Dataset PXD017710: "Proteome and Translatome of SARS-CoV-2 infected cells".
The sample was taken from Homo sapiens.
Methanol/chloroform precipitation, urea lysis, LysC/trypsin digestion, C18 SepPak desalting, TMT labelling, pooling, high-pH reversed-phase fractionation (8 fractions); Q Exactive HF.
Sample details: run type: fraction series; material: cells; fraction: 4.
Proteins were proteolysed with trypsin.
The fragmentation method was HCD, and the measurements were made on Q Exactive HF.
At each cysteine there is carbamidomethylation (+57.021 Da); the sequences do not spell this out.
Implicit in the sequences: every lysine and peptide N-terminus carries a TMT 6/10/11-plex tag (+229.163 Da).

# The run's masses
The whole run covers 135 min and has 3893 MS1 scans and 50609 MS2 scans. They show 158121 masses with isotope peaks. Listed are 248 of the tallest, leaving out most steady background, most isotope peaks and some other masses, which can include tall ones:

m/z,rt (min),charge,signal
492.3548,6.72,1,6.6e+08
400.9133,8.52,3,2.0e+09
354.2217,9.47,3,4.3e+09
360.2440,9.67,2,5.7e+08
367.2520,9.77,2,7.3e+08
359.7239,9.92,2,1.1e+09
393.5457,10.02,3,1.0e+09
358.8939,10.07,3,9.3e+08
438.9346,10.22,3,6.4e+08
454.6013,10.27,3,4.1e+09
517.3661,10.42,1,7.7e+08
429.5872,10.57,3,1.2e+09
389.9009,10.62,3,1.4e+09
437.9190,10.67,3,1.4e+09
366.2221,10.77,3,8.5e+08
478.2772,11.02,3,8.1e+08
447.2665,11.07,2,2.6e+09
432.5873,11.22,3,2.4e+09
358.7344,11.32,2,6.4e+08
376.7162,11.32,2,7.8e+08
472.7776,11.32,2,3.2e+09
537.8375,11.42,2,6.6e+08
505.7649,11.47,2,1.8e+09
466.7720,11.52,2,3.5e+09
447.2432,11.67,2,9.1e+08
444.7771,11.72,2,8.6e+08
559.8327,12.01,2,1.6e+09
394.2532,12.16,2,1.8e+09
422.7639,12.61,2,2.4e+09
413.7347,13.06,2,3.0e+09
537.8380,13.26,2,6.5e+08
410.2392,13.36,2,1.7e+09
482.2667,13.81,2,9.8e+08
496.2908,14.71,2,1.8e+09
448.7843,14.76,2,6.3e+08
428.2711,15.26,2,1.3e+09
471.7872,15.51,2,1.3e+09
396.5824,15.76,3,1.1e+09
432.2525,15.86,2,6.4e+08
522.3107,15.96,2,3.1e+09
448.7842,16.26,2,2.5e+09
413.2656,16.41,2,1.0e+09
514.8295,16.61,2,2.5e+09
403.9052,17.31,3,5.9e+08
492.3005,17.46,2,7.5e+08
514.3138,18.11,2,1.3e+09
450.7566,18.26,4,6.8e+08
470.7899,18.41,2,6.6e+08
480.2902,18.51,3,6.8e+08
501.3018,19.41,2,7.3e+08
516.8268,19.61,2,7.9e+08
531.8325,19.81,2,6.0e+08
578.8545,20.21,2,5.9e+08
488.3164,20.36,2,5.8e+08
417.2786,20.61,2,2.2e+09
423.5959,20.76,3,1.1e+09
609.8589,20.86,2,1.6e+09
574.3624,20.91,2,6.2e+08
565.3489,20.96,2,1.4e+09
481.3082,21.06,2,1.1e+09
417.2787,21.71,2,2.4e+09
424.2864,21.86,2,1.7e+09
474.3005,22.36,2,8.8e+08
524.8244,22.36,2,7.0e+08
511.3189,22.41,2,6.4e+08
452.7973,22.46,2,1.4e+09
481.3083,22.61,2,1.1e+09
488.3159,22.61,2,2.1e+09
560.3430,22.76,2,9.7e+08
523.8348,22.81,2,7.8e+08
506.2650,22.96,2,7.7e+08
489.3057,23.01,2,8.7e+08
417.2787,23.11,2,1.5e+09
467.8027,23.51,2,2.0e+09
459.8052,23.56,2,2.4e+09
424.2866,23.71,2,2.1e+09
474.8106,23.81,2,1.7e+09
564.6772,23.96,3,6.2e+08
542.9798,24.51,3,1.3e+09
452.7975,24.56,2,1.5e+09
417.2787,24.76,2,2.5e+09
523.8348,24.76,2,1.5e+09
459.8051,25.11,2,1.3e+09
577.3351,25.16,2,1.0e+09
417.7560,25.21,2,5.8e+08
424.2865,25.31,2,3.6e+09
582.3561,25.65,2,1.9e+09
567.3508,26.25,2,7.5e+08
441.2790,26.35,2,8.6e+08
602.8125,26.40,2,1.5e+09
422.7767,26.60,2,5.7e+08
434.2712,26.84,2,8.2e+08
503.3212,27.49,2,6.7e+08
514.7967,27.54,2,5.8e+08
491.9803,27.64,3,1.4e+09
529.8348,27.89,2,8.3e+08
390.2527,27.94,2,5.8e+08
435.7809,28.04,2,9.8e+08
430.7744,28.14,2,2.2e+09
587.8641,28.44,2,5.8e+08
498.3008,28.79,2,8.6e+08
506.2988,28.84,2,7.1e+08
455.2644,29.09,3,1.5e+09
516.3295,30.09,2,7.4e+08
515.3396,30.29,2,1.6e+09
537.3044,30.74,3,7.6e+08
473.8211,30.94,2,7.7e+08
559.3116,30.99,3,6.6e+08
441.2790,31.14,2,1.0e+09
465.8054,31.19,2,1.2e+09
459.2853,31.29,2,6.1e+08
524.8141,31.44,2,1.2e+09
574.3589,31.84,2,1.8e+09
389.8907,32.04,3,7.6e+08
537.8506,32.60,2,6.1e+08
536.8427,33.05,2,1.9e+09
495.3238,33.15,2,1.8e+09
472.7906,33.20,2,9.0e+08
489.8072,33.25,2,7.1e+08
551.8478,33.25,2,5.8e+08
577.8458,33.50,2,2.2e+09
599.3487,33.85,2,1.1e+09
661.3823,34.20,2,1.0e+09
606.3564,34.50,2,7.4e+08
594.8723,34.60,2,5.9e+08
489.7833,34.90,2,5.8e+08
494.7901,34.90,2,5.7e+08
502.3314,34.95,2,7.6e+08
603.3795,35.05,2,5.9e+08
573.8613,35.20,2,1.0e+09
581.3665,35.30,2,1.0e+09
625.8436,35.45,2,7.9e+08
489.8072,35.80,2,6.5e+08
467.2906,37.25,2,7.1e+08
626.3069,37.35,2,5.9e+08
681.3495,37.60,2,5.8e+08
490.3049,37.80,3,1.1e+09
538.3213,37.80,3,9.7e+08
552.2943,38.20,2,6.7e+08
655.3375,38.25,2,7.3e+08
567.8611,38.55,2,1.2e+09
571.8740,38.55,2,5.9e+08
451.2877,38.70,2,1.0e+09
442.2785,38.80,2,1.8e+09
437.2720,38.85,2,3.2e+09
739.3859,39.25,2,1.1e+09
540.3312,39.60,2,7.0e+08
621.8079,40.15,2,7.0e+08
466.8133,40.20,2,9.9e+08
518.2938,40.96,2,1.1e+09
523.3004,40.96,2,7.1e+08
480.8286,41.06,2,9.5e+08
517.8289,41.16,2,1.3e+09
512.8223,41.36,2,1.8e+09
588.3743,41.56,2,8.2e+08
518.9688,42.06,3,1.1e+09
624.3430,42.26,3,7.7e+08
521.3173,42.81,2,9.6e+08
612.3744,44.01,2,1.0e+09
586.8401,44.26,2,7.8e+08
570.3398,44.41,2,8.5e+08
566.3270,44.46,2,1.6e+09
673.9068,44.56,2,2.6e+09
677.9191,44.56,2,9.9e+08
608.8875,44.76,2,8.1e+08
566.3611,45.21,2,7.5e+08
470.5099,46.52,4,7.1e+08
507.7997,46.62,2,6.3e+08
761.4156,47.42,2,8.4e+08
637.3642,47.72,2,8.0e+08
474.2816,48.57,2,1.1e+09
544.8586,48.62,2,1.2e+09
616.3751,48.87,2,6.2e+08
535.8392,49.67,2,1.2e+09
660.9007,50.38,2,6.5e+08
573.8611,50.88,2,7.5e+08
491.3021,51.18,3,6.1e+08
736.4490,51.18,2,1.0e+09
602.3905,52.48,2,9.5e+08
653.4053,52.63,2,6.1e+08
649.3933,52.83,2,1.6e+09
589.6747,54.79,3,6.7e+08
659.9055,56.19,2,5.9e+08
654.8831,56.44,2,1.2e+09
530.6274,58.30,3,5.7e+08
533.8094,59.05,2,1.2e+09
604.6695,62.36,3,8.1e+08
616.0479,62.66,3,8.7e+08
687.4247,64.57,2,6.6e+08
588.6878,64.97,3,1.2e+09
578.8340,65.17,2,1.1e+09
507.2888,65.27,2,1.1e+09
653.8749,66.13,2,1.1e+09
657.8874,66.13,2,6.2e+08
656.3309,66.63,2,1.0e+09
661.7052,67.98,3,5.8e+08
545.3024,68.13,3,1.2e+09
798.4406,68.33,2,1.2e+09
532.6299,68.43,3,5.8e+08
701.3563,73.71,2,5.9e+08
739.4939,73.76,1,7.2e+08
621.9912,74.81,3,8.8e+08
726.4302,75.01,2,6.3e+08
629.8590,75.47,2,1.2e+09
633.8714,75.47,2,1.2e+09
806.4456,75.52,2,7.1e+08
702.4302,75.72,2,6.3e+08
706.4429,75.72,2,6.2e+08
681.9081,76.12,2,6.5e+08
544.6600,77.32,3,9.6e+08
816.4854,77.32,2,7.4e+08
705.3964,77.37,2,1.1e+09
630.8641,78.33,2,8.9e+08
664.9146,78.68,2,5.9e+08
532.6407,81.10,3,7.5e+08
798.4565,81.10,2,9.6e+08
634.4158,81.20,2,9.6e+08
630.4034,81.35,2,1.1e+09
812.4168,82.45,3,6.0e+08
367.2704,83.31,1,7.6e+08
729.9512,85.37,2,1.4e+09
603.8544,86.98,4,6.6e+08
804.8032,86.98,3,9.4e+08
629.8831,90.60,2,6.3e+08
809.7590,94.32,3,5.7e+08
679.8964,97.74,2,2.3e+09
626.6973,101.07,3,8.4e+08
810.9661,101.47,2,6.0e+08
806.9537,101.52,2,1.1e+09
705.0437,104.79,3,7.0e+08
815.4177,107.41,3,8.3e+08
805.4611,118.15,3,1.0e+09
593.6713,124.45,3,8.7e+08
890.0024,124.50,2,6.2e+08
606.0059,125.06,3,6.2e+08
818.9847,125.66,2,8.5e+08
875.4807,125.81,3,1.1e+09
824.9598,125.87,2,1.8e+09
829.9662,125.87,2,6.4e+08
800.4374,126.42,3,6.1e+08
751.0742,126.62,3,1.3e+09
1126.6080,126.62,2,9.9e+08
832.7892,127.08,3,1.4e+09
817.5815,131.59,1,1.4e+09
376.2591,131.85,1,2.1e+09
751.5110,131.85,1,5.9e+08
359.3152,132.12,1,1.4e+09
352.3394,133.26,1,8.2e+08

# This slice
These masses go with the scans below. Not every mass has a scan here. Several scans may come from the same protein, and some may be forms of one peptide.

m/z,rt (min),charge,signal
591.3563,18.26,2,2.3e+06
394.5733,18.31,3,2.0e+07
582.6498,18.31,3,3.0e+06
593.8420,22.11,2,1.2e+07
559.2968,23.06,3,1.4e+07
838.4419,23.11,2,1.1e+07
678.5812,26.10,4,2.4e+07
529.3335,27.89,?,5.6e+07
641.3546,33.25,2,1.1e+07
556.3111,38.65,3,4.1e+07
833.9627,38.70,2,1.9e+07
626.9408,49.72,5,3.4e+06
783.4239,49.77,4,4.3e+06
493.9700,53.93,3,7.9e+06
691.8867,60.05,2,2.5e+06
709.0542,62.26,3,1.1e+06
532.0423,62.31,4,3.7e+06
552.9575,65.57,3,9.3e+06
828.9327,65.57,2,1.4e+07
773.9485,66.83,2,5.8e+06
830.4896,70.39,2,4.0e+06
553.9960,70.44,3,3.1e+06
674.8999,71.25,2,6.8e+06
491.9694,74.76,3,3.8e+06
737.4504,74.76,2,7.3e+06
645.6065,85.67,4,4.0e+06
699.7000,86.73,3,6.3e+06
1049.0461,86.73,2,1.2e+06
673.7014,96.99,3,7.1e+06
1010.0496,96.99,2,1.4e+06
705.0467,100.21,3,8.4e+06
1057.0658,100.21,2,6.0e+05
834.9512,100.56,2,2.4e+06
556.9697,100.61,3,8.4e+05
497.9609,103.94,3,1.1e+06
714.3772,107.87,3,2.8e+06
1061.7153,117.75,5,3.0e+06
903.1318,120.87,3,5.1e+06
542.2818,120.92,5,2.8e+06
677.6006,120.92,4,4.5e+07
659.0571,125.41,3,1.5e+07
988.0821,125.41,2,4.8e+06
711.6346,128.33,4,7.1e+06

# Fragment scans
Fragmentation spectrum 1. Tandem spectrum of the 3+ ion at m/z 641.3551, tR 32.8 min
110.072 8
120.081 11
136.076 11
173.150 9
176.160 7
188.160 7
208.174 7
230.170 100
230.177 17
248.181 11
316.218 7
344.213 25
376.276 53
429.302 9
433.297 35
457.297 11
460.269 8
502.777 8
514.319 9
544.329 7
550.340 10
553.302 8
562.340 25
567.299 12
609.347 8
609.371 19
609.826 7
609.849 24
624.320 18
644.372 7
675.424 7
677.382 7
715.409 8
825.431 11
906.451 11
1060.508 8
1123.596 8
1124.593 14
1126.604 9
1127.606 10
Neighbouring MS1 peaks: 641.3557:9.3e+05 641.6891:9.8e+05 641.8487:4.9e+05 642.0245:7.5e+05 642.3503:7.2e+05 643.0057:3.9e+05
Candidates, best first:
- RFQASQGENLEGK: 99%
Peak labels: 120.081: Imm-F, 230.170: whole tag, 376.276: y1, 433.297: y2, 502.777: b7²⁺, 544.329: y3-H2O, 562.340: y3, 567.299: b8²⁺, 624.320: b9²⁺, 644.372: b3-NH3, 675.424: y4, 715.409: b4-NH3

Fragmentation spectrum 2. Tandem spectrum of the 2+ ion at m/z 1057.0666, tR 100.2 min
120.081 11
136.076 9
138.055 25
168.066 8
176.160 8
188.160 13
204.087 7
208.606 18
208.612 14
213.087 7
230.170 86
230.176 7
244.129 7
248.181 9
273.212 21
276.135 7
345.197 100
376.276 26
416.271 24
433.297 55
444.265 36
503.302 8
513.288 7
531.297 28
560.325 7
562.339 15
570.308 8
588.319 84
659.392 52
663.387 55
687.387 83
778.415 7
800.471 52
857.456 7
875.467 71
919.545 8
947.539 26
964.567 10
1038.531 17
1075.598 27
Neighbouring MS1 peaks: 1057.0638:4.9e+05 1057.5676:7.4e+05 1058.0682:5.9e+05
Candidates, best first:
- DVSGVLFQYPDTEGK: 99%
Peak labels: 120.081: Imm-F, 136.076: Imm-Y, 213.087: int. PD, 230.170: whole tag, 244.129: int. VSG, 276.135: int. FQ, 345.197: b1, 376.276: y1, 416.271: a2, 433.297: y2, 444.265: b2, 503.302: a3, 513.288: b3-H2O, 531.297: b3, 560.325: a4, 562.339: y3, 570.308: b4-H2O, 588.319: b4, 659.392: a5, 663.387: y4, 687.387: b5, 778.415: y5, 800.471: b6, 857.456: y6-H2O, 875.467: y6, 919.545: a7, 947.539: b7, 1038.531: y7, 1075.598: b8

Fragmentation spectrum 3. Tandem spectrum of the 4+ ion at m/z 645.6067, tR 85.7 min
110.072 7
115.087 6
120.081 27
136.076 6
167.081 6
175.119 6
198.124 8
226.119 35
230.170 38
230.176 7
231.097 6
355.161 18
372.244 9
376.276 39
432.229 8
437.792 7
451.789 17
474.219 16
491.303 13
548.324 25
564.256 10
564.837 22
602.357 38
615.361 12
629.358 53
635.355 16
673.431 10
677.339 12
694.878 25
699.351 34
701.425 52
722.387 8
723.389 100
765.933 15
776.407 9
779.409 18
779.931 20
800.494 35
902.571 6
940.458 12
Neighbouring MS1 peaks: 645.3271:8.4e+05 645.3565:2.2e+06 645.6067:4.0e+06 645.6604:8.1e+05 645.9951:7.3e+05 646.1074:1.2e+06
Candidates, best first:
- SDKLPEEMGLLQGSSGDK isolated at M+1: 99%
Peak labels: 230.170: whole tag, 376.276: y1, 432.229: b2, 451.789: b4²⁺, 491.303: y2, 548.324: y3, 564.837: b6²⁺, 629.358: b7²⁺, 635.355: y4, 694.878: b8²⁺, 722.387: y5, 723.389: b9²⁺, 779.409: y6, 779.931: b10²⁺, 902.571: b4

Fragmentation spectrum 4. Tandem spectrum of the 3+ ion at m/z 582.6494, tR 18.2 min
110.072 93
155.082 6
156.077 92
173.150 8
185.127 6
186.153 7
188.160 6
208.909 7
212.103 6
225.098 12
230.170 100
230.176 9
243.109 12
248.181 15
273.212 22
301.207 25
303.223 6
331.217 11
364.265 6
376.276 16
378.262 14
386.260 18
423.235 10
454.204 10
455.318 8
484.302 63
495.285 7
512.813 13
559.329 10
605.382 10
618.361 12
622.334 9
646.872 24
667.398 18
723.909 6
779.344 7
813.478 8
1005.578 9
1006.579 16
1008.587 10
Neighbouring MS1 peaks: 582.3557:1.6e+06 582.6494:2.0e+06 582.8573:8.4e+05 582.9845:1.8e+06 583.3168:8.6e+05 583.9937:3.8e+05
Candidates, best first:
- APKPDGPGGGPGGSH: 99%
Peak labels: 110.072: Imm-H, 155.082: int. GP, 156.077: y1, 212.103: int. GPG, 225.098: y2-H2O, 230.170: whole tag, 243.109: y2, 273.212: a1, 301.207: b1, 378.262: b3²⁺, 454.204: y5, 455.318: int. PK, 484.302: b5²⁺, 512.813: b6²⁺, 618.361: b9²⁺, 646.872: b10²⁺, 667.398: int. PKPD, 723.909: b12²⁺, 779.344: y10

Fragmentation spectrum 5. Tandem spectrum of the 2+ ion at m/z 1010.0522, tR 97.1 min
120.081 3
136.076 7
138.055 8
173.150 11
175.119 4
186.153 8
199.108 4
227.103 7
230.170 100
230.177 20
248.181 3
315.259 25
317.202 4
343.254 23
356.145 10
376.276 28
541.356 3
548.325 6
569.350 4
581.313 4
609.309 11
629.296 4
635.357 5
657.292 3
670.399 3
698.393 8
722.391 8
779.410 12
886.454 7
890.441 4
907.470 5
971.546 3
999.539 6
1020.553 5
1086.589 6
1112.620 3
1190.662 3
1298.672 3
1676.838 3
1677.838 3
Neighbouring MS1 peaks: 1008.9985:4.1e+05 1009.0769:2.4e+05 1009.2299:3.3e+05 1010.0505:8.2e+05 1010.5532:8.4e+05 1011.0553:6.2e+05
Candidates, best first:
- LPEEMGLLQGSSGDK: 90%
Peak labels: 199.108: int. PE-CO, 227.103: int. PE, 230.170: whole tag, 315.259: a1, 343.254: b1, 356.145: int. PEE, 376.276: y1, 541.356: a3, 548.325: y3, 569.350: b3, 635.357: y4, 657.292: int. PEEMGL, 670.399: a4, 698.393: b4, 722.391: y5, 779.410: y6, 886.454: b6, 890.441: y7-NH3, 907.470: y7, 971.546: a7, 999.539: b7, 1020.553: y8, 1112.620: b8, 1190.662: y10, 1676.838: y14, 1677.838: y14+i

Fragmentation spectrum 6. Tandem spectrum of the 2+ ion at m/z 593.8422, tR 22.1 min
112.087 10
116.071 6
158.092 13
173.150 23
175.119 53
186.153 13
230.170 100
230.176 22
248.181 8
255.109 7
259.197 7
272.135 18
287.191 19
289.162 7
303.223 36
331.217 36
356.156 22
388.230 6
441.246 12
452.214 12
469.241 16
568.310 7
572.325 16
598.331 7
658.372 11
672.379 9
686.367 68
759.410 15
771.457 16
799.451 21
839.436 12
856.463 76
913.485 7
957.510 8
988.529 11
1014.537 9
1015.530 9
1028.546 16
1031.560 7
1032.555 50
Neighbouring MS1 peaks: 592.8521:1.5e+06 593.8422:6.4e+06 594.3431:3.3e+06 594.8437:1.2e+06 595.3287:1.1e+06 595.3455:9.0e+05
Candidates, best first:
- TPSGNLVNR: 99%
Peak labels: 112.087: Imm-R-NH3, 158.092: y1-NH3, 175.119: y1, 230.170: whole tag, 272.135: y2-NH3, 289.162: y2, 303.223: a1, 331.217: b1, 356.156: int. PSGN, 388.230: y3, 441.246: int. NLVN, 469.241: int. PSGNL, 568.310: int. PSGNLV, 572.325: b4, 598.331: y5-NH3, 658.372: a5, 672.379: y6, 686.367: b5, 759.410: y7, 771.457: a6, 799.451: b6, 839.436: y8-NH3, 856.463: y8

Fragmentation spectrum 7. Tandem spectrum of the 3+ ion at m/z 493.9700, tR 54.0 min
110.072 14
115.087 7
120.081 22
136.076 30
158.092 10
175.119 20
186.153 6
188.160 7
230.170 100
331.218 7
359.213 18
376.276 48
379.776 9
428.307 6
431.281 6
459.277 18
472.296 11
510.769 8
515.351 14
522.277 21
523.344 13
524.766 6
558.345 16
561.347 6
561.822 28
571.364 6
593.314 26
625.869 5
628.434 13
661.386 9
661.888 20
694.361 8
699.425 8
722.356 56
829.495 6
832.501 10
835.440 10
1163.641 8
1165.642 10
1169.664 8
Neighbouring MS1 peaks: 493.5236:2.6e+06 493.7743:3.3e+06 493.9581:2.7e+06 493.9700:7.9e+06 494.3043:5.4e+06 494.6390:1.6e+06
Candidates, best first:
- EYAEIIRK: 99%
Peak labels: 136.076: Imm-Y, 230.170: whole tag, 331.218: a1, 359.213: b1, 376.276: y1, 379.776: y4²⁺, 515.351: y2-NH3, 522.277: b2, 561.347: y7²⁺, 593.314: b3, 628.434: y3-NH3, 694.361: a4, 722.356: b4, 835.440: b5

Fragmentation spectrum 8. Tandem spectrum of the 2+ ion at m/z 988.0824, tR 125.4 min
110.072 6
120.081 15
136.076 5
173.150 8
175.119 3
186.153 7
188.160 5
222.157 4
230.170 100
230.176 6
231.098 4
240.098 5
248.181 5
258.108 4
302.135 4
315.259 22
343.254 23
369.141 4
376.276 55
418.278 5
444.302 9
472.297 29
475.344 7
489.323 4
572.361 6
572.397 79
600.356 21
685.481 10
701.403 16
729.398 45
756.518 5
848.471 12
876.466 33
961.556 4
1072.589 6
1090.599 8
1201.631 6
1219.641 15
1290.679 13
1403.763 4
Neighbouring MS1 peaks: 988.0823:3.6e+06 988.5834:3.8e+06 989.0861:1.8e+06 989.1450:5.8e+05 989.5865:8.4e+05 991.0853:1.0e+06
Candidates, best first:
- IEQEFLTEALPVK: 99%
Peak labels: 120.081: Imm-F, 230.170: whole tag, 231.098: int. TE, 240.098: int. EQ-H2O, 258.108: int. EQ, 302.135: int. TEA, 315.259: a1, 343.254: b1, 376.276: y1, 444.302: a2, 472.297: b2, 475.344: y2, 572.361: a3, 572.397: y3, 600.356: b3, 685.481: y4, 701.403: a4, 729.398: b4, 756.518: y5, 848.471: a5, 876.466: b5, 1072.589: b7-H2O, 1090.599: b7, 1201.631: b8-H2O, 1219.641: b8, 1290.679: b9, 1403.763: b10

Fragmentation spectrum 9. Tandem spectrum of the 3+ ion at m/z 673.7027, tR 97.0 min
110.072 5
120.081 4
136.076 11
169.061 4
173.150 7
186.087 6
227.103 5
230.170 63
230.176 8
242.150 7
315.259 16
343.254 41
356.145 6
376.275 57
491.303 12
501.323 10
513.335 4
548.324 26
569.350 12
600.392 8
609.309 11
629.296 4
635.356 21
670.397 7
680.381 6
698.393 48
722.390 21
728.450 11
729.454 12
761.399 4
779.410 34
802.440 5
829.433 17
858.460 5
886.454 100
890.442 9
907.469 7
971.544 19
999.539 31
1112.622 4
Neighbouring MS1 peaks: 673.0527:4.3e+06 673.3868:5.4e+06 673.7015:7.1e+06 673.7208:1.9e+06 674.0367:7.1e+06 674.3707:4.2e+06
The same neutral mass as scan 5, at another charge and at about the same time. The peaks in common include that scan's b7, b8, y1, y3, y4, y5, y6 and y7.
Candidates, best first:
- LPEEMGLLQGSSGDK: 99%
Peak labels: 186.087: int. QG, 227.103: int. PE, 230.170: whole tag, 242.150: int. LQ, 315.259: a1, 343.254: b1, 356.145: int. PEE, 376.275: y1, 491.303: y2, 548.324: y3, 569.350: b3, 635.356: y4, 670.397: a4, 680.381: b4-H2O, 698.393: b4, 722.390: y5, 761.399: y6-H2O, 779.410: y6, 829.433: b5, 858.460: a6, 886.454: b6, 890.442: y7-NH3, 907.469: y7, 971.544: a7, 999.539: b7, 1112.622: b8

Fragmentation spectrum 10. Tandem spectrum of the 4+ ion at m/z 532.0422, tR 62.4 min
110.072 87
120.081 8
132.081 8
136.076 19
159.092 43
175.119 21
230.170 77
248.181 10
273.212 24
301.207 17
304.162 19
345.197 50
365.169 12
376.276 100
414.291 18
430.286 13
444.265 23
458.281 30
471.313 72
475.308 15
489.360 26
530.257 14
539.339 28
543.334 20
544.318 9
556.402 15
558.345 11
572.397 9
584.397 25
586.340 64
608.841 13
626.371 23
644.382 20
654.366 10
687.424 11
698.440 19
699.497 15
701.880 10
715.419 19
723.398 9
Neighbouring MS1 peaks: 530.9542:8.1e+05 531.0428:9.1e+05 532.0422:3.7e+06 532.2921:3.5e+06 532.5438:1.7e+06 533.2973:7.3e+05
Candidates, best first:
- DIQHWESLKPEER: 99%
Peak labels: 110.072: Imm-H, 159.092: Imm-W, 175.119: y1, 230.170: whole tag, 304.162: y2, 345.197: b1, 430.286: a2, 444.265: y5²⁺, 458.281: b2, 530.257: y4, 544.318: y7²⁺, 558.345: a3, 586.340: b3, 608.841: y8²⁺, 687.424: int. ESLK, 701.880: y9²⁺, 723.398: b4
Likely interfering peptide: ALGLNENDYK, 3+, precursor 532.30. Ions: 376.276: y1, 414.291: b2, 471.313: b3, 539.339: y2, 584.397: b4, 654.366: y3, 698.440: b5

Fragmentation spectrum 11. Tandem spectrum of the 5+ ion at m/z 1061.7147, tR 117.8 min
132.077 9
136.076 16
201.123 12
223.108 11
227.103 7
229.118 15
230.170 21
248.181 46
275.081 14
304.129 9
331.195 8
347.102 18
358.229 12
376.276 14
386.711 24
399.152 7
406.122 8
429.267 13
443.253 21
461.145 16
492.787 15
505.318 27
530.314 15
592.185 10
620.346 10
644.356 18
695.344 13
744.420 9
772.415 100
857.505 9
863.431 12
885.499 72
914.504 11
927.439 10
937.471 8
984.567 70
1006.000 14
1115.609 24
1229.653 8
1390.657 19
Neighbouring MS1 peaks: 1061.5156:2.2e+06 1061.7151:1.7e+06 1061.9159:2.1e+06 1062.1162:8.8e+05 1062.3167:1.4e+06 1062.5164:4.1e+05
Candidates, best first: no confident match

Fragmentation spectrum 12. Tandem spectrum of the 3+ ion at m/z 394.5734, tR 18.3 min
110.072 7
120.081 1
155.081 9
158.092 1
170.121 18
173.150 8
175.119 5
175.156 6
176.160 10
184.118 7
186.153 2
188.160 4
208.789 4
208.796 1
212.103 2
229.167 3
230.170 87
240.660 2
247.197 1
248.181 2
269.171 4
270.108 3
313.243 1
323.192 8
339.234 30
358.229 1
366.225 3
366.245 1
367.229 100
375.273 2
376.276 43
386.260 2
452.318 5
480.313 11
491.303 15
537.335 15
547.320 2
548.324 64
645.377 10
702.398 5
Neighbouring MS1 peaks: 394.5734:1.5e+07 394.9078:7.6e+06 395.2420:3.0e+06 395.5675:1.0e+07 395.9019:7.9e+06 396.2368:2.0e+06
Candidates, best first:
- HIGPGDK: 99%
Peak labels: 110.072: Imm-H, 155.081: int. GP, 184.118: b1²⁺, 212.103: int. GPG, 230.170: whole tag, 240.660: b2²⁺, 269.171: b3²⁺, 270.108: int. PGD, 323.192: y4²⁺, 339.234: a1, 367.229: b1, 376.276: y1, 452.318: a2, 480.313: b2, 491.303: y2, 537.335: b3, 548.324: y3, 645.377: y4, 702.398: y5

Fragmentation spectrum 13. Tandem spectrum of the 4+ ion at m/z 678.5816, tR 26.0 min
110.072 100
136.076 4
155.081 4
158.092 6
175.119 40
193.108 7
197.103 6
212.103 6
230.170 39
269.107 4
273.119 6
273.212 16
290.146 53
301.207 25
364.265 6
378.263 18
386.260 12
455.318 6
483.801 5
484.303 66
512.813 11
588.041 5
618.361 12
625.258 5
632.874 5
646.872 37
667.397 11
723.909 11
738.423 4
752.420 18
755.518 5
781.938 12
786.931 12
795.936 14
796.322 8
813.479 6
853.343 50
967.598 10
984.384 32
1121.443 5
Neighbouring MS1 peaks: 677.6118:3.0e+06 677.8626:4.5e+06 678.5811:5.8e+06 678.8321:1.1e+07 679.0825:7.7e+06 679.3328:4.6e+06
Against scan 4, the neutral mass is about 965.37 Da heavier. Shared peaks include scan 4's b1, b3²⁺, b5²⁺, b6²⁺, b9²⁺, b10²⁺ and b12²⁺. Moved by the same mass: that scan's y1 to 1121.443 (y10 here).
Candidates, best first:
- APKPDGPGGGPGGSHMGGNYGDDR: 99%
Peak labels: 110.072: Imm-H, 136.076: Imm-Y, 155.081: int. GP, 158.092: y1-NH3, 175.119: y1, 212.103: int. GPG, 230.170: whole tag, 269.107: int. HM, 273.119: y2-NH3, 273.212: a1, 290.146: y2, 301.207: b1, 378.263: b3²⁺, 455.318: int. PK, 484.303: b5²⁺, 512.813: b6²⁺, 618.361: b9²⁺, 625.258: y5, 646.872: b10²⁺, 667.397: int. PKPD, 723.909: b12²⁺, 752.420: b13²⁺, 755.518: b3, 786.931: b14-H2O²⁺, 795.936: b14²⁺, 796.322: y7, 853.343: y8, 967.598: b5, 984.384: y9, 1121.443: y10

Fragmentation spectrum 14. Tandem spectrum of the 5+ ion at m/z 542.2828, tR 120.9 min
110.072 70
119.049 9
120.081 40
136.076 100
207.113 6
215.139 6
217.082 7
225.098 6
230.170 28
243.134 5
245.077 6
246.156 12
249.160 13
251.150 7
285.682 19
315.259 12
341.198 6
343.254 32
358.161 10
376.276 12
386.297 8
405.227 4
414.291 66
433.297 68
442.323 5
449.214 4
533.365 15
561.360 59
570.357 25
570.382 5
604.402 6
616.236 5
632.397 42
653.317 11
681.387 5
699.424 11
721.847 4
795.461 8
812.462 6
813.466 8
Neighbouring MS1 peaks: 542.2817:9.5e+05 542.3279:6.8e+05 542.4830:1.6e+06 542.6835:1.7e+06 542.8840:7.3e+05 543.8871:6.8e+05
Candidates, best first:
- LAFAYLEDLHSEFDEQHGK: 99%
Peak labels: 110.072: Imm-H, 120.081: Imm-F, 136.076: Imm-Y, 215.139: int. LE-CO, 217.082: int. SE, 225.098: int. HS, 230.170: whole tag, 243.134: int. LE, 245.077: int. ED, 251.150: int. LH, 285.682: y3²⁺, 315.259: a1, 341.198: y4-NH3²⁺, 343.254: b1, 358.161: int. LED, 376.276: y1, 386.297: a2, 405.227: y5-H2O²⁺, 414.291: b2, 433.297: y2, 533.365: a3, 561.360: b3, 570.357: y3, 604.402: a4, 632.397: b4, 653.317: y9²⁺, 681.387: y4-NH3, 721.847: y10²⁺, 795.461: b5

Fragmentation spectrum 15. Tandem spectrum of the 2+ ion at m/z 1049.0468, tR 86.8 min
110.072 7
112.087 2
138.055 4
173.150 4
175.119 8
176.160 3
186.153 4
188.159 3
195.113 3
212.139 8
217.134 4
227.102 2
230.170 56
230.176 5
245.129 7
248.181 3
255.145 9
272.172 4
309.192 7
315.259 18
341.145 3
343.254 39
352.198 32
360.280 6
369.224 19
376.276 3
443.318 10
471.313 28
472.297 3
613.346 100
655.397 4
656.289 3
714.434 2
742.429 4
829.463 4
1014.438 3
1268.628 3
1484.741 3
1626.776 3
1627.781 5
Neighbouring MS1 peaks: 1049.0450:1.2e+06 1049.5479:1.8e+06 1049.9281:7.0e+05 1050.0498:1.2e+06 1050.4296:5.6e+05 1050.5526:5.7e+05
Candidates, best first:
- LQPSSSPENSLDPFPPR: 99%
Peak labels: 112.087: Imm-R-NH3, 175.119: y1, 195.113: int. PP, 217.134: int. PF-CO, 227.102: int. PE, 230.170: whole tag, 245.129: int. PF, 255.145: y2-NH3, 272.172: y2, 315.259: a1, 341.145: int. PEN, 343.254: b1, 352.198: y3-NH3, 369.224: y3, 443.318: a2, 471.313: b2, 613.346: y5, 655.397: b4, 656.289: int. PENSLD, 714.434: a5, 742.429: b5, 829.463: b6, 1268.628: y11, 1484.741: b12, 1626.776: y15, 1627.781: y15+i

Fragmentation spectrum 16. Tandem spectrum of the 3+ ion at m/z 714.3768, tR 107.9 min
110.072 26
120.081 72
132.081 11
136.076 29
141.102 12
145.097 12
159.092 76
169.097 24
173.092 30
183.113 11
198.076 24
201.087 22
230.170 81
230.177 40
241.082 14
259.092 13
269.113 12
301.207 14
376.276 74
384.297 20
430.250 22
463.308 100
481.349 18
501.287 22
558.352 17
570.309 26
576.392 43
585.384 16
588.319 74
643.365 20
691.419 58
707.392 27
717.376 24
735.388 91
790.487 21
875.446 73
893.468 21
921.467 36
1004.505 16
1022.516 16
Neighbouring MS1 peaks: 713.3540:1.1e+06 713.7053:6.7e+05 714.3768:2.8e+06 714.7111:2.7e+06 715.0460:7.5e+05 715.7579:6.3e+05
Candidates, best first:
- AEASFWTAEEVDLSK: 99%
Peak labels: 120.081: Imm-F, 145.097: int. TA-CO, 159.092: Imm-W, 173.092: int. TA, 201.087: int. EA, 230.170: whole tag, 241.082: int. EE-H2O, 259.092: int. EE, 301.207: b1, 376.276: y1, 430.250: b2, 463.308: y2, 501.287: b3, 570.309: b4-H2O, 576.392: y3, 588.319: b4, 691.419: y4, 707.392: a5, 717.376: b5-H2O, 735.388: b5, 790.487: y5, 893.468: a6, 921.467: b6, 1004.505: b7-H2O, 1022.516: b7

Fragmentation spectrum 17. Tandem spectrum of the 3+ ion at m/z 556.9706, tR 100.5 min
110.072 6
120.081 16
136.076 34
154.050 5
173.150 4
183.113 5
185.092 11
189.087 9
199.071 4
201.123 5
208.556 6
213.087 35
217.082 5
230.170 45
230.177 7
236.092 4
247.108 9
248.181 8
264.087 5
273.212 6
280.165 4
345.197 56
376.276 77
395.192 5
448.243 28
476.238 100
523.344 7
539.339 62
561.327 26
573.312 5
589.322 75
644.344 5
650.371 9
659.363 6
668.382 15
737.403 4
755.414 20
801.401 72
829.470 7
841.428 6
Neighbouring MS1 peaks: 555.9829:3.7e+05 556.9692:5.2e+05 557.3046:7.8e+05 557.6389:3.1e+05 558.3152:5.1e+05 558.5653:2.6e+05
Candidates, best first:
- DMIPDLSEYK: 99%
Peak labels: 136.076: Imm-Y, 183.113: int. LS-H2O, 185.092: int. PD-CO, 189.087: int. SE-CO, 199.071: int. SE-H2O, 201.123: int. LS, 213.087: int. PD, 217.082: int. SE, 230.170: whole tag, 345.197: b1, 376.276: y1, 448.243: a2, 476.238: b2, 539.339: y2, 561.327: a3, 589.322: b3, 650.371: y3-H2O, 668.382: y3, 737.403: y4-H2O, 755.414: y4, 801.401: b5

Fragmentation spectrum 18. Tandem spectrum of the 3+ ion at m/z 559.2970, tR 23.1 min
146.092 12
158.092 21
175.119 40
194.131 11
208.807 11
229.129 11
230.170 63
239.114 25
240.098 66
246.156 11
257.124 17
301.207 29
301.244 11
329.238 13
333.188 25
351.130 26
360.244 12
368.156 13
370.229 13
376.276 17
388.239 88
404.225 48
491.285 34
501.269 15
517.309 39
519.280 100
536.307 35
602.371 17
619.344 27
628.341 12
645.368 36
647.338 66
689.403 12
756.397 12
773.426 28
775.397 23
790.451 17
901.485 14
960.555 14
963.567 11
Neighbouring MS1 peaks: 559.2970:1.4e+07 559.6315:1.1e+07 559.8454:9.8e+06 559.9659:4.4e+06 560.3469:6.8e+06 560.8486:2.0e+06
Candidates, best first:
- ASMQQQQQLASAR: 99%
Peak labels: 158.092: y1-NH3, 175.119: y1, 229.129: y2-NH3, 230.170: whole tag, 246.156: y2, 257.124: int. QQ, 301.207: b1, 333.188: y3, 360.244: a2, 370.229: b2-H2O, 388.239: b2, 404.225: y4, 491.285: a3, 501.269: b3-H2O, 517.309: y5, 519.280: b3, 619.344: a4, 628.341: y6-NH3, 645.368: y6, 647.338: b4, 756.397: y7-NH3, 773.426: y7, 775.397: b5, 901.485: y8

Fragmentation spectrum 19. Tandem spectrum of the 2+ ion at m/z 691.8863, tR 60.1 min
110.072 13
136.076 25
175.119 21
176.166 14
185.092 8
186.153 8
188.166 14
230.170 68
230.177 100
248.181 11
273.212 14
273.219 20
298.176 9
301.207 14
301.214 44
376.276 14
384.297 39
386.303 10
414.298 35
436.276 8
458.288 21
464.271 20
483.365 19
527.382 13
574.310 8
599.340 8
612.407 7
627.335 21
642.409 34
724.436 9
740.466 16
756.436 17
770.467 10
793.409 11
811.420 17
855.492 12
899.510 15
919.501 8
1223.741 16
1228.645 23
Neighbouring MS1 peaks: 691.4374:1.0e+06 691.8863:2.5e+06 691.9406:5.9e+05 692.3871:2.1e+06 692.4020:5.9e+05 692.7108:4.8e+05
Candidates, best first:
- AYYPSIVANR: 99%
Peak labels: 136.076: Imm-Y, 175.119: y1, 230.170: whole tag, 273.212: a1, 298.176: int. PSI, 301.207: b1, 436.276: a2, 464.271: b2, 599.340: a3, 627.335: b3, 756.436: y7, 793.409: b5-H2O, 811.420: b5, 919.501: y8

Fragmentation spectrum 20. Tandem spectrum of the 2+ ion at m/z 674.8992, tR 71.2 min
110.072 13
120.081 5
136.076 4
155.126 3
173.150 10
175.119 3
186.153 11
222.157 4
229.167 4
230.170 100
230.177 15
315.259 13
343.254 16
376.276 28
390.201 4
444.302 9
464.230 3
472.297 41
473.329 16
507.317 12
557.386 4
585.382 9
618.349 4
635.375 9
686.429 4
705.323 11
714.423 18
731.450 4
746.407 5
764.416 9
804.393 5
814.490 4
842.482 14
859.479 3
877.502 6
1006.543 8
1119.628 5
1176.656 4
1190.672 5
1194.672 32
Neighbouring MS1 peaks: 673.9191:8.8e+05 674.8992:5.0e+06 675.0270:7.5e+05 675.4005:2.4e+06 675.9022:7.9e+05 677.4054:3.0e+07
Candidates, best first:
- LEIEQMK: 99%
Peak labels: 230.170: whole tag, 315.259: a1, 343.254: b1, 376.276: y1, 444.302: a2, 472.297: b2, 507.317: y2, 557.386: a3, 585.382: b3, 618.349: y3-NH3, 635.375: y3, 686.429: a4, 714.423: b4, 746.407: y4-H2O, 764.416: y4, 814.490: a5, 842.482: b5, 877.502: y5, 1006.543: y6

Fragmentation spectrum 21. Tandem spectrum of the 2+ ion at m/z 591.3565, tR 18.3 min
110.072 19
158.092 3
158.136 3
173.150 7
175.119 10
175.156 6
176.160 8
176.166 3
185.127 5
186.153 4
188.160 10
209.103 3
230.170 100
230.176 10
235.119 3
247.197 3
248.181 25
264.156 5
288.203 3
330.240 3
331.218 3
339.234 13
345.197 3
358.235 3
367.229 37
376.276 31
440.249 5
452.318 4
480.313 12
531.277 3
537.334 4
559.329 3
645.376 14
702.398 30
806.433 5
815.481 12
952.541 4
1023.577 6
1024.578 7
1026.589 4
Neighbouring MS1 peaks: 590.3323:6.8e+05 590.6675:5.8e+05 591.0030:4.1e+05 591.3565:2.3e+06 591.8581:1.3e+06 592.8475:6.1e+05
Same neutral mass as scan 12, in a different charge state and at about the same time. Recurring here: scan 12's b1, b2, b3, y1, y4 and y5.
Candidates, best first:
- HIGPGDK: 95%
Peak labels: 110.072: Imm-H, 230.170: whole tag, 339.234: a1, 367.229: b1, 376.276: y1, 452.318: a2, 480.313: b2, 537.334: b3, 645.376: y4, 702.398: y5, 806.433: b6, 815.481: y6

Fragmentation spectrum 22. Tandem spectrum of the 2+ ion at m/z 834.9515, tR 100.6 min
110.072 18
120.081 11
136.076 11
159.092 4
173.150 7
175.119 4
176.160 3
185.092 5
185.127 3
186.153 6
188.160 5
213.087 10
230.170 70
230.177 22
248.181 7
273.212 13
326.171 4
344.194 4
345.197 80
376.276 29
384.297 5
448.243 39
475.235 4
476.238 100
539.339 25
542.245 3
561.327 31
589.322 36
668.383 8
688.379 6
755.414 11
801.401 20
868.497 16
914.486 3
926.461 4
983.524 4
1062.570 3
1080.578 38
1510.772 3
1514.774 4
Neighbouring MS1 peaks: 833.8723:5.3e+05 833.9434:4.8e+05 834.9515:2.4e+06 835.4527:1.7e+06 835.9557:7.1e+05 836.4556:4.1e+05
Same neutral mass as scan 17, in a different charge state and at about the same time. The peaks in common include scan 17's b1, b2, b3, b5, y1, y2, y3 and y4.
Candidates, best first:
- DMIPDLSEYK: 99%
Peak labels: 136.076: Imm-Y, 185.092: int. PD-CO, 213.087: int. PD, 230.170: whole tag, 326.171: int. IPD, 345.197: b1, 376.276: y1, 448.243: a2, 476.238: b2, 539.339: y2, 542.245: int. PDLSE, 561.327: a3, 589.322: b3, 668.383: y3, 755.414: y4, 801.401: b5, 868.497: y5, 914.486: b6, 983.524: y6, 1062.570: y7-H2O, 1080.578: y7

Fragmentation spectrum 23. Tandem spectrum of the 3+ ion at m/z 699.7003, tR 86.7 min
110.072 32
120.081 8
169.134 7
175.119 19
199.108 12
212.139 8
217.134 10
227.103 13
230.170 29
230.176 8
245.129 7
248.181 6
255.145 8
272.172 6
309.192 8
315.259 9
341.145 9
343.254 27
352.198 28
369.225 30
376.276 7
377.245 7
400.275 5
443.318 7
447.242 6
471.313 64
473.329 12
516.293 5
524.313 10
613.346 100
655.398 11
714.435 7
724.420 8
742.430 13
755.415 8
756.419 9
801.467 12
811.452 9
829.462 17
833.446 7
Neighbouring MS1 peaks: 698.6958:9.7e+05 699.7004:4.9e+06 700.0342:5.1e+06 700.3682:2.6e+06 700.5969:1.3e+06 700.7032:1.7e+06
The same neutral mass as scan 15, in a different charge state and at about the same time. Recurring here: that scan's b2, b4, b5, b6, y1, y2, y3 and y5.
Candidates, best first:
- LQPSSSPENSLDPFPPR: 99%
Peak labels: 120.081: Imm-F, 175.119: y1, 199.108: int. PE-CO, 217.134: int. PF-CO, 227.103: int. PE, 230.170: whole tag, 245.129: int. PF, 255.145: y2-NH3, 272.172: y2, 315.259: a1, 341.145: int. PEN, 343.254: b1, 352.198: y3-NH3, 369.225: y3, 443.318: a2, 471.313: b2, 516.293: y4, 613.346: y5, 655.398: b4, 714.435: a5, 724.420: b5-H2O, 742.430: b5, 801.467: a6, 811.452: b6-H2O, 829.462: b6

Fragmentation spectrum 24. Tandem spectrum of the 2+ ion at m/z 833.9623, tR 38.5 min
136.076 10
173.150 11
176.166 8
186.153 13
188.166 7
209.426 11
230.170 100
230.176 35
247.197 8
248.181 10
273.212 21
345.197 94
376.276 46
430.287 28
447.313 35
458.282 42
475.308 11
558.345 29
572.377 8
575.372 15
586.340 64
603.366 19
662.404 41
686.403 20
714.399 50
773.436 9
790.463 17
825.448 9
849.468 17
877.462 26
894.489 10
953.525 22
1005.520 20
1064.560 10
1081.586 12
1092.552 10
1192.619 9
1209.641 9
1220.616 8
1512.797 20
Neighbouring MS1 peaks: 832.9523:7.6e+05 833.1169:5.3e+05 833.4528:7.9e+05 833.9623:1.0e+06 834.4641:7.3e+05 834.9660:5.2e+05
Candidates, best first:
- DLQQYQSQAK: 99%
Peak labels: 136.076: Imm-Y, 230.170: whole tag, 345.197: b1, 376.276: y1, 430.287: a2, 447.313: y2, 458.282: b2, 558.345: a3, 575.372: y3, 586.340: b3, 662.404: y4, 686.403: a4, 714.399: b4, 773.436: y5-NH3, 790.463: y5, 825.448: p-NH3²⁺, 849.468: a5, 877.462: b5, 953.525: y6, 1005.520: b6, 1064.560: y7-NH3, 1081.586: y7, 1092.552: b7, 1192.619: y8-NH3, 1209.641: y8, 1220.616: b8

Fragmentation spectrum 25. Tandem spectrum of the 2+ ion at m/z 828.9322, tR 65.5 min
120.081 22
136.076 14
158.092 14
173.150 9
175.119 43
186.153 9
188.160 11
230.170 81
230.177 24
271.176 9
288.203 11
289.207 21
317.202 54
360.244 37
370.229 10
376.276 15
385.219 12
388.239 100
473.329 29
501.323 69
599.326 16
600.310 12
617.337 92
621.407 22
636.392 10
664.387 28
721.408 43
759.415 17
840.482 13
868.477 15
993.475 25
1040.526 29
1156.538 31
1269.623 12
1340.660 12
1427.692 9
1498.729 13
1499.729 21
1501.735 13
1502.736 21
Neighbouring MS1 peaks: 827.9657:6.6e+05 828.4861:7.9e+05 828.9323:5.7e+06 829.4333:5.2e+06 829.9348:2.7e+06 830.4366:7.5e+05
Candidates, best first:
- SAIYGFGDQSNLR: 99%
Peak labels: 120.081: Imm-F, 136.076: Imm-Y, 158.092: y1-NH3, 175.119: y1, 230.170: whole tag, 271.176: y2-NH3, 288.203: y2, 289.207: a1, 317.202: b1, 360.244: a2, 370.229: b2-H2O, 385.219: y3-NH3, 388.239: b2, 473.329: a3, 501.323: b3, 599.326: y5-H2O, 600.310: y5-NH3, 617.337: y5, 636.392: a4, 664.387: b4, 721.408: b5, 840.482: a6, 868.477: b6, 993.475: y9, 1040.526: b8, 1156.538: y10, 1269.623: y11, 1340.660: y12

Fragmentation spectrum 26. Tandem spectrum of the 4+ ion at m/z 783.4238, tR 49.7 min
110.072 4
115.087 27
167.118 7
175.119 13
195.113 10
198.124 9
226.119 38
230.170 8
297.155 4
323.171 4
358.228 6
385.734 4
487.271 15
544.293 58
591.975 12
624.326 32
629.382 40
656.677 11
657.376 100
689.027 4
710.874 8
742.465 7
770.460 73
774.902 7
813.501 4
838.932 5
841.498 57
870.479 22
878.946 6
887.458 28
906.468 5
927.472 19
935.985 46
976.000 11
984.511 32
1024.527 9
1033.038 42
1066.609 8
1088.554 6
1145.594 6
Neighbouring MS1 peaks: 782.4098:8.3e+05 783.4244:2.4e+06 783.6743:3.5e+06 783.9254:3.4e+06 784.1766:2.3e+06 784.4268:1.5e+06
Candidates, best first:
- GAEGILAPQPPPPQQHQERPGAAAIGSAR: 99%
Peak labels: 110.072: Imm-H, 167.118: int. PP-CO, 175.119: y1, 195.113: int. PP, 198.124: int. PQ-CO, 226.119: int. PQ, 230.170: whole tag, 297.155: int. APQ, 323.171: int. PQP, 358.228: b2, 487.271: b3, 544.293: b4, 591.975: y17³⁺, 624.326: y18³⁺, 629.382: a5, 656.677: y19³⁺, 657.376: b5, 689.027: y20³⁺, 710.874: y14²⁺, 742.465: a6, 770.460: b6, 774.902: y15²⁺, 813.501: a7, 838.932: y16²⁺, 841.498: b7, 870.479: y10, 878.946: y17-NH3²⁺, 887.458: y17²⁺, 927.472: y18-NH3²⁺, 935.985: y18²⁺, 976.000: y19-NH3²⁺, 984.511: y19²⁺, 1024.527: y20-NH3²⁺, 1033.038: y20²⁺, 1066.609: b9, 1088.554: y21-NH3²⁺, 1145.594: y22²⁺

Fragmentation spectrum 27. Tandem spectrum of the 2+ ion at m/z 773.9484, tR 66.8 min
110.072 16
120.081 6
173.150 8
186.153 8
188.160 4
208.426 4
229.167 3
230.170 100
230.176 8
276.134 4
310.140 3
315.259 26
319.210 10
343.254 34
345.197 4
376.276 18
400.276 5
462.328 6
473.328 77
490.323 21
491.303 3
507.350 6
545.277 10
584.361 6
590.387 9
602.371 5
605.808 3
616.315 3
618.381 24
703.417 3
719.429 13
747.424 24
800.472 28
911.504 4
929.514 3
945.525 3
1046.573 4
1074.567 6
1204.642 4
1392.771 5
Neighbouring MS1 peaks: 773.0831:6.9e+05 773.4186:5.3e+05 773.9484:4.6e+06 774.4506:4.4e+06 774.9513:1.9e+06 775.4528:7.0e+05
Candidates, best first:
- IFQEPTEPK: 99%
Peak labels: 120.081: Imm-F, 230.170: whole tag, 276.134: int. FQ, 315.259: a1, 343.254: b1, 376.276: y1, 462.328: a2, 473.328: y2, 490.323: b2, 584.361: y3-H2O, 590.387: a3, 602.371: y3, 618.381: b3, 703.417: y4, 719.429: a4, 747.424: b4, 800.472: y5, 911.504: y6-H2O, 929.514: y6, 945.525: b6, 1046.573: a7, 1074.567: b7, 1204.642: y8

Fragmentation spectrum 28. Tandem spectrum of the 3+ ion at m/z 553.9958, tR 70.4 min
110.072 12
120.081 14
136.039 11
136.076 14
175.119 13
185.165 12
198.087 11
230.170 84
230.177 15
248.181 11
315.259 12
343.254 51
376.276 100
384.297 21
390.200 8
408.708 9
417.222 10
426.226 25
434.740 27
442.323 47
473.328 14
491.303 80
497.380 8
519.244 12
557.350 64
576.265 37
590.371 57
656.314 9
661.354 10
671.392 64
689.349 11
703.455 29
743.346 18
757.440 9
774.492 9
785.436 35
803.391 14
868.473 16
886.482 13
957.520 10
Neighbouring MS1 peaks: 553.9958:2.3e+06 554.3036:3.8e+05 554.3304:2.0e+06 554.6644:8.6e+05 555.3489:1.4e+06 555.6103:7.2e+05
Candidates, best first:
- LVDNNTALVDK: 99%
Peak labels: 230.170: whole tag, 315.259: a1, 343.254: b1, 376.276: y1, 442.323: b2, 491.303: y2, 557.350: b3, 590.371: y3, 671.392: b4, 703.455: y4, 757.440: a5, 774.492: y5, 785.436: b5, 868.473: b6-H2O, 886.482: b6, 957.520: b7
Likely interfering peptide: CEGINISGNFYR, 3+, precursor 553.61. Ions: 175.119: y1, 519.244: b2, 576.265: b3, 656.314: y5, 689.349: b4, 743.346: y6, 803.391: b5

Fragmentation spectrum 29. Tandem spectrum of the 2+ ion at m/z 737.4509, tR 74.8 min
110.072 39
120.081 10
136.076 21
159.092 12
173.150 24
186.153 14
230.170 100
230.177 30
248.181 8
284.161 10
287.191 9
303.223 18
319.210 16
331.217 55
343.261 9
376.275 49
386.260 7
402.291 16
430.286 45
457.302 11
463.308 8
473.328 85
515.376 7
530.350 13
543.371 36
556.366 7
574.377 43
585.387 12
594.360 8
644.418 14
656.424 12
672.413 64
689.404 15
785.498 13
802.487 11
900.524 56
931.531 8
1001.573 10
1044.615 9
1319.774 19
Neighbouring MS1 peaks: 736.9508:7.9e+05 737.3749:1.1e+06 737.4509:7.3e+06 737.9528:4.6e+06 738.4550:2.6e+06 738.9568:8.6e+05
Candidates, best first:
- TVLEIDTPK: 99%
Peak labels: 230.170: whole tag, 303.223: a1, 331.217: b1, 376.275: y1, 402.291: a2, 430.286: b2, 473.328: y2, 515.376: a3, 543.371: b3, 556.366: y3-H2O, 574.377: y3, 644.418: a4, 672.413: b4, 689.404: y4, 785.498: b5, 802.487: y5, 900.524: b6, 931.531: y6, 1001.573: b7, 1044.615: y7

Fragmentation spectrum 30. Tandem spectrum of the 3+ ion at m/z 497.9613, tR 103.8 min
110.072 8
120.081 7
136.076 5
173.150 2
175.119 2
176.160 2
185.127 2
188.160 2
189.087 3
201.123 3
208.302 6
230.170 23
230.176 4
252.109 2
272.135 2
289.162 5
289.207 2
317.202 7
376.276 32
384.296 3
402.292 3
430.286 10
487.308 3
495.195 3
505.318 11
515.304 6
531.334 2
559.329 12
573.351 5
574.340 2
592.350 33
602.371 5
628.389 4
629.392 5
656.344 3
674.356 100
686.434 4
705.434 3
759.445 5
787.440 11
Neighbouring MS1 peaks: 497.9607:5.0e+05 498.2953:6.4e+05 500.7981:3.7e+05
Candidates, best first:
- SLEDLLSEK: 99%
Peak labels: 201.123: int. LS, 230.170: whole tag, 289.207: a1, 317.202: b1, 376.276: y1, 402.292: a2, 430.286: b2, 487.308: y2-H2O, 505.318: y2, 531.334: a3, 559.329: b3, 574.340: y3-H2O, 592.350: y3, 656.344: b4-H2O, 674.356: b4, 705.434: y4, 759.445: a5, 787.440: b5

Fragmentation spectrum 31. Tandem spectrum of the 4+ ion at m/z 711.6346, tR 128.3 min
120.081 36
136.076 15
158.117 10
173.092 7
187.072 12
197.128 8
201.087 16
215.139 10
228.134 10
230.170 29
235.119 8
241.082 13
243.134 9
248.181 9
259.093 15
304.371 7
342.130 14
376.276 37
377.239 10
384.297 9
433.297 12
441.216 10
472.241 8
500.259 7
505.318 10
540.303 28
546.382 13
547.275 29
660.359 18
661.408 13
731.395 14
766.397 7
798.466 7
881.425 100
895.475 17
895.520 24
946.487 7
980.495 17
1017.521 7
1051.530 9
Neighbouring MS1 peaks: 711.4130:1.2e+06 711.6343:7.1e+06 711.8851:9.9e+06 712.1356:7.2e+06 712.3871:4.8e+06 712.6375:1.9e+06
Candidates, best first:
- FFLEEIQLGEELLAQGEYEK: 60%
Peak labels: 120.081: Imm-F, 136.076: Imm-Y, 230.170: whole tag, 376.276: y1, 377.239: b1, 505.318: y2, 895.475: b5

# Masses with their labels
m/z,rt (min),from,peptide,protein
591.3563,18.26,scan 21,HIGPGDK,GLDC
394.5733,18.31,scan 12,HIGPGDK,GLDC
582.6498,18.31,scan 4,APKPDGPGGGPGGSH,FUS
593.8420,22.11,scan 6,TPSGNLVNR,ABCC1
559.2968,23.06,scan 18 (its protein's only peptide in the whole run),ASMQQQQQLASAR,CHTOP (rests on one peptide)
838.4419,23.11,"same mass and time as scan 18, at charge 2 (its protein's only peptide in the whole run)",ASMQQQQQLASAR,CHTOP (rests on one peptide)
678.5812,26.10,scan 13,APKPDGPGGGPGGSHMGGNYGDDR,FUS
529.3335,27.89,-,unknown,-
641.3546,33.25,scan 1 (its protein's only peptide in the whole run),RFQASQGENLEGK,POGZ (rests on one peptide)
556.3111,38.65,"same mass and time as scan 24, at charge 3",DLQQYQSQAK,SEC22B
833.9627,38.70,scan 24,DLQQYQSQAK,SEC22B
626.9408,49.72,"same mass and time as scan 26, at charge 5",GAEGILAPQPPPPQQHQERPGAAAIGSAR,ATXN2L
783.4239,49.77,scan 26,GAEGILAPQPPPPQQHQERPGAAAIGSAR,ATXN2L
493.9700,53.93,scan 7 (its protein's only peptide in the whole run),EYAEIIRK,UBE2R2 (rests on one peptide)
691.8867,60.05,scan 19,AYYPSIVANR,ABCC1
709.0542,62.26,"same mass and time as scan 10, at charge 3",DIQHWESLKPEER,RRM2
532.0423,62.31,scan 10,DIQHWESLKPEER,RRM2
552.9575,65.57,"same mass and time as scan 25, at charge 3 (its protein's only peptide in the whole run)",SAIYGFGDQSNLR,SCCPDH (rests on one peptide)
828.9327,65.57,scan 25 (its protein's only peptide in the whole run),SAIYGFGDQSNLR,SCCPDH (rests on one peptide)
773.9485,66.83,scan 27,IFQEPTEPK,RRM2
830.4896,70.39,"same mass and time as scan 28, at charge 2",LVDNNTALVDK,MTUS1
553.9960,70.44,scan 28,LVDNNTALVDK,MTUS1
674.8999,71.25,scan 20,LEIEQMK,COL5A1
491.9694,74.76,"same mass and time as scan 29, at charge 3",TVLEIDTPK,COL5A1
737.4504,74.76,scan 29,TVLEIDTPK,COL5A1
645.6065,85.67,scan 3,SDKLPEEMGLLQGSSGDK isolated at M+1,MCAM
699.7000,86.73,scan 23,LQPSSSPENSLDPFPPR,ATXN2L
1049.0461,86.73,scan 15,LQPSSSPENSLDPFPPR,ATXN2L
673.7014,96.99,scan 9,LPEEMGLLQGSSGDK,MCAM
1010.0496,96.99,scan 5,LPEEMGLLQGSSGDK,MCAM
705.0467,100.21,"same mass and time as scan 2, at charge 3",DVSGVLFQYPDTEGK,GLDC
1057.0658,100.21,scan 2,DVSGVLFQYPDTEGK,GLDC
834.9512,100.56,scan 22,DMIPDLSEYK,OPA1
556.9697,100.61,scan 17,DMIPDLSEYK,OPA1
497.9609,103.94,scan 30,SLEDLLSEK,MTUS1
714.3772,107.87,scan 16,AEASFWTAEEVDLSK,RRM2
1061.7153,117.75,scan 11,unknown,-
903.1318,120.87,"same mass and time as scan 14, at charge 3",LAFAYLEDLHSEFDEQHGK,SEC22B
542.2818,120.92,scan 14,LAFAYLEDLHSEFDEQHGK,SEC22B
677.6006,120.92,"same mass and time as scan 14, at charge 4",LAFAYLEDLHSEFDEQHGK,SEC22B
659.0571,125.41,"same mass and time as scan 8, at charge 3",IEQEFLTEALPVK,RRM2
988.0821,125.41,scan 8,IEQEFLTEALPVK,RRM2
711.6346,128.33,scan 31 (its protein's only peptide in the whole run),FFLEEIQLGEELLAQGEYEK (uncertain),"TOMM20, if the peptide is right (rests on one peptide)"

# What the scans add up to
- Scans 2, 12 and 21: 2 peptides of Glycine dehydrogenase (decarboxylating), mitochondrial (GLDC, P23378). These scans cover residues 67-73 and 258-272 of its 1020 residues.
- Scans 3, 5 and 9: 2 peptides of Cell surface glycoprotein MUC18 (MCAM, P43121). These scans cover residues 614-631 of its 646 residues.
- Scans 4 and 13: 2 peptides of RNA-binding protein FUS (FUS, P35637). These scans cover residues 449-472 of its 526 residues.
- Scans 6 and 19: 2 peptides of Multidrug resistance-associated protein 1 (ABCC1, P33527). These scans cover residues 1067-1075 and 1188-1197 of its 1531 residues.
- Scans 8, 10, 16 and 27: 4 peptides of Ribonucleoside-diphosphate reductase subunit M2 (RRM2, P31350). These scans cover residues 51-59, 97-124 and 299-311 of its 389 residues.
- Scans 14 and 24: 2 peptides of Vesicle-trafficking protein SEC22b (SEC22B, O75396). These scans cover residues 29-38 and 83-101 of its 215 residues.
- Scans 15, 23 and 26: 2 peptides of Ataxin-2-like protein (ATXN2L, Q8WWM7). These scans cover residues 72-100 and 554-570 of its 1075 residues.
- Scans 20 and 29: 2 peptides of Collagen alpha-1(V) chain (COL5A1, P20908). These scans cover residues 1620-1626 and 1798-1806 of its 1838 residues.
- Scans 28 and 30: 2 peptides of Microtubule-associated tumor suppressor 1 (MTUS1, Q9ULD2). These scans cover residues 1083-1091 and 1167-1177 of its 1270 residues.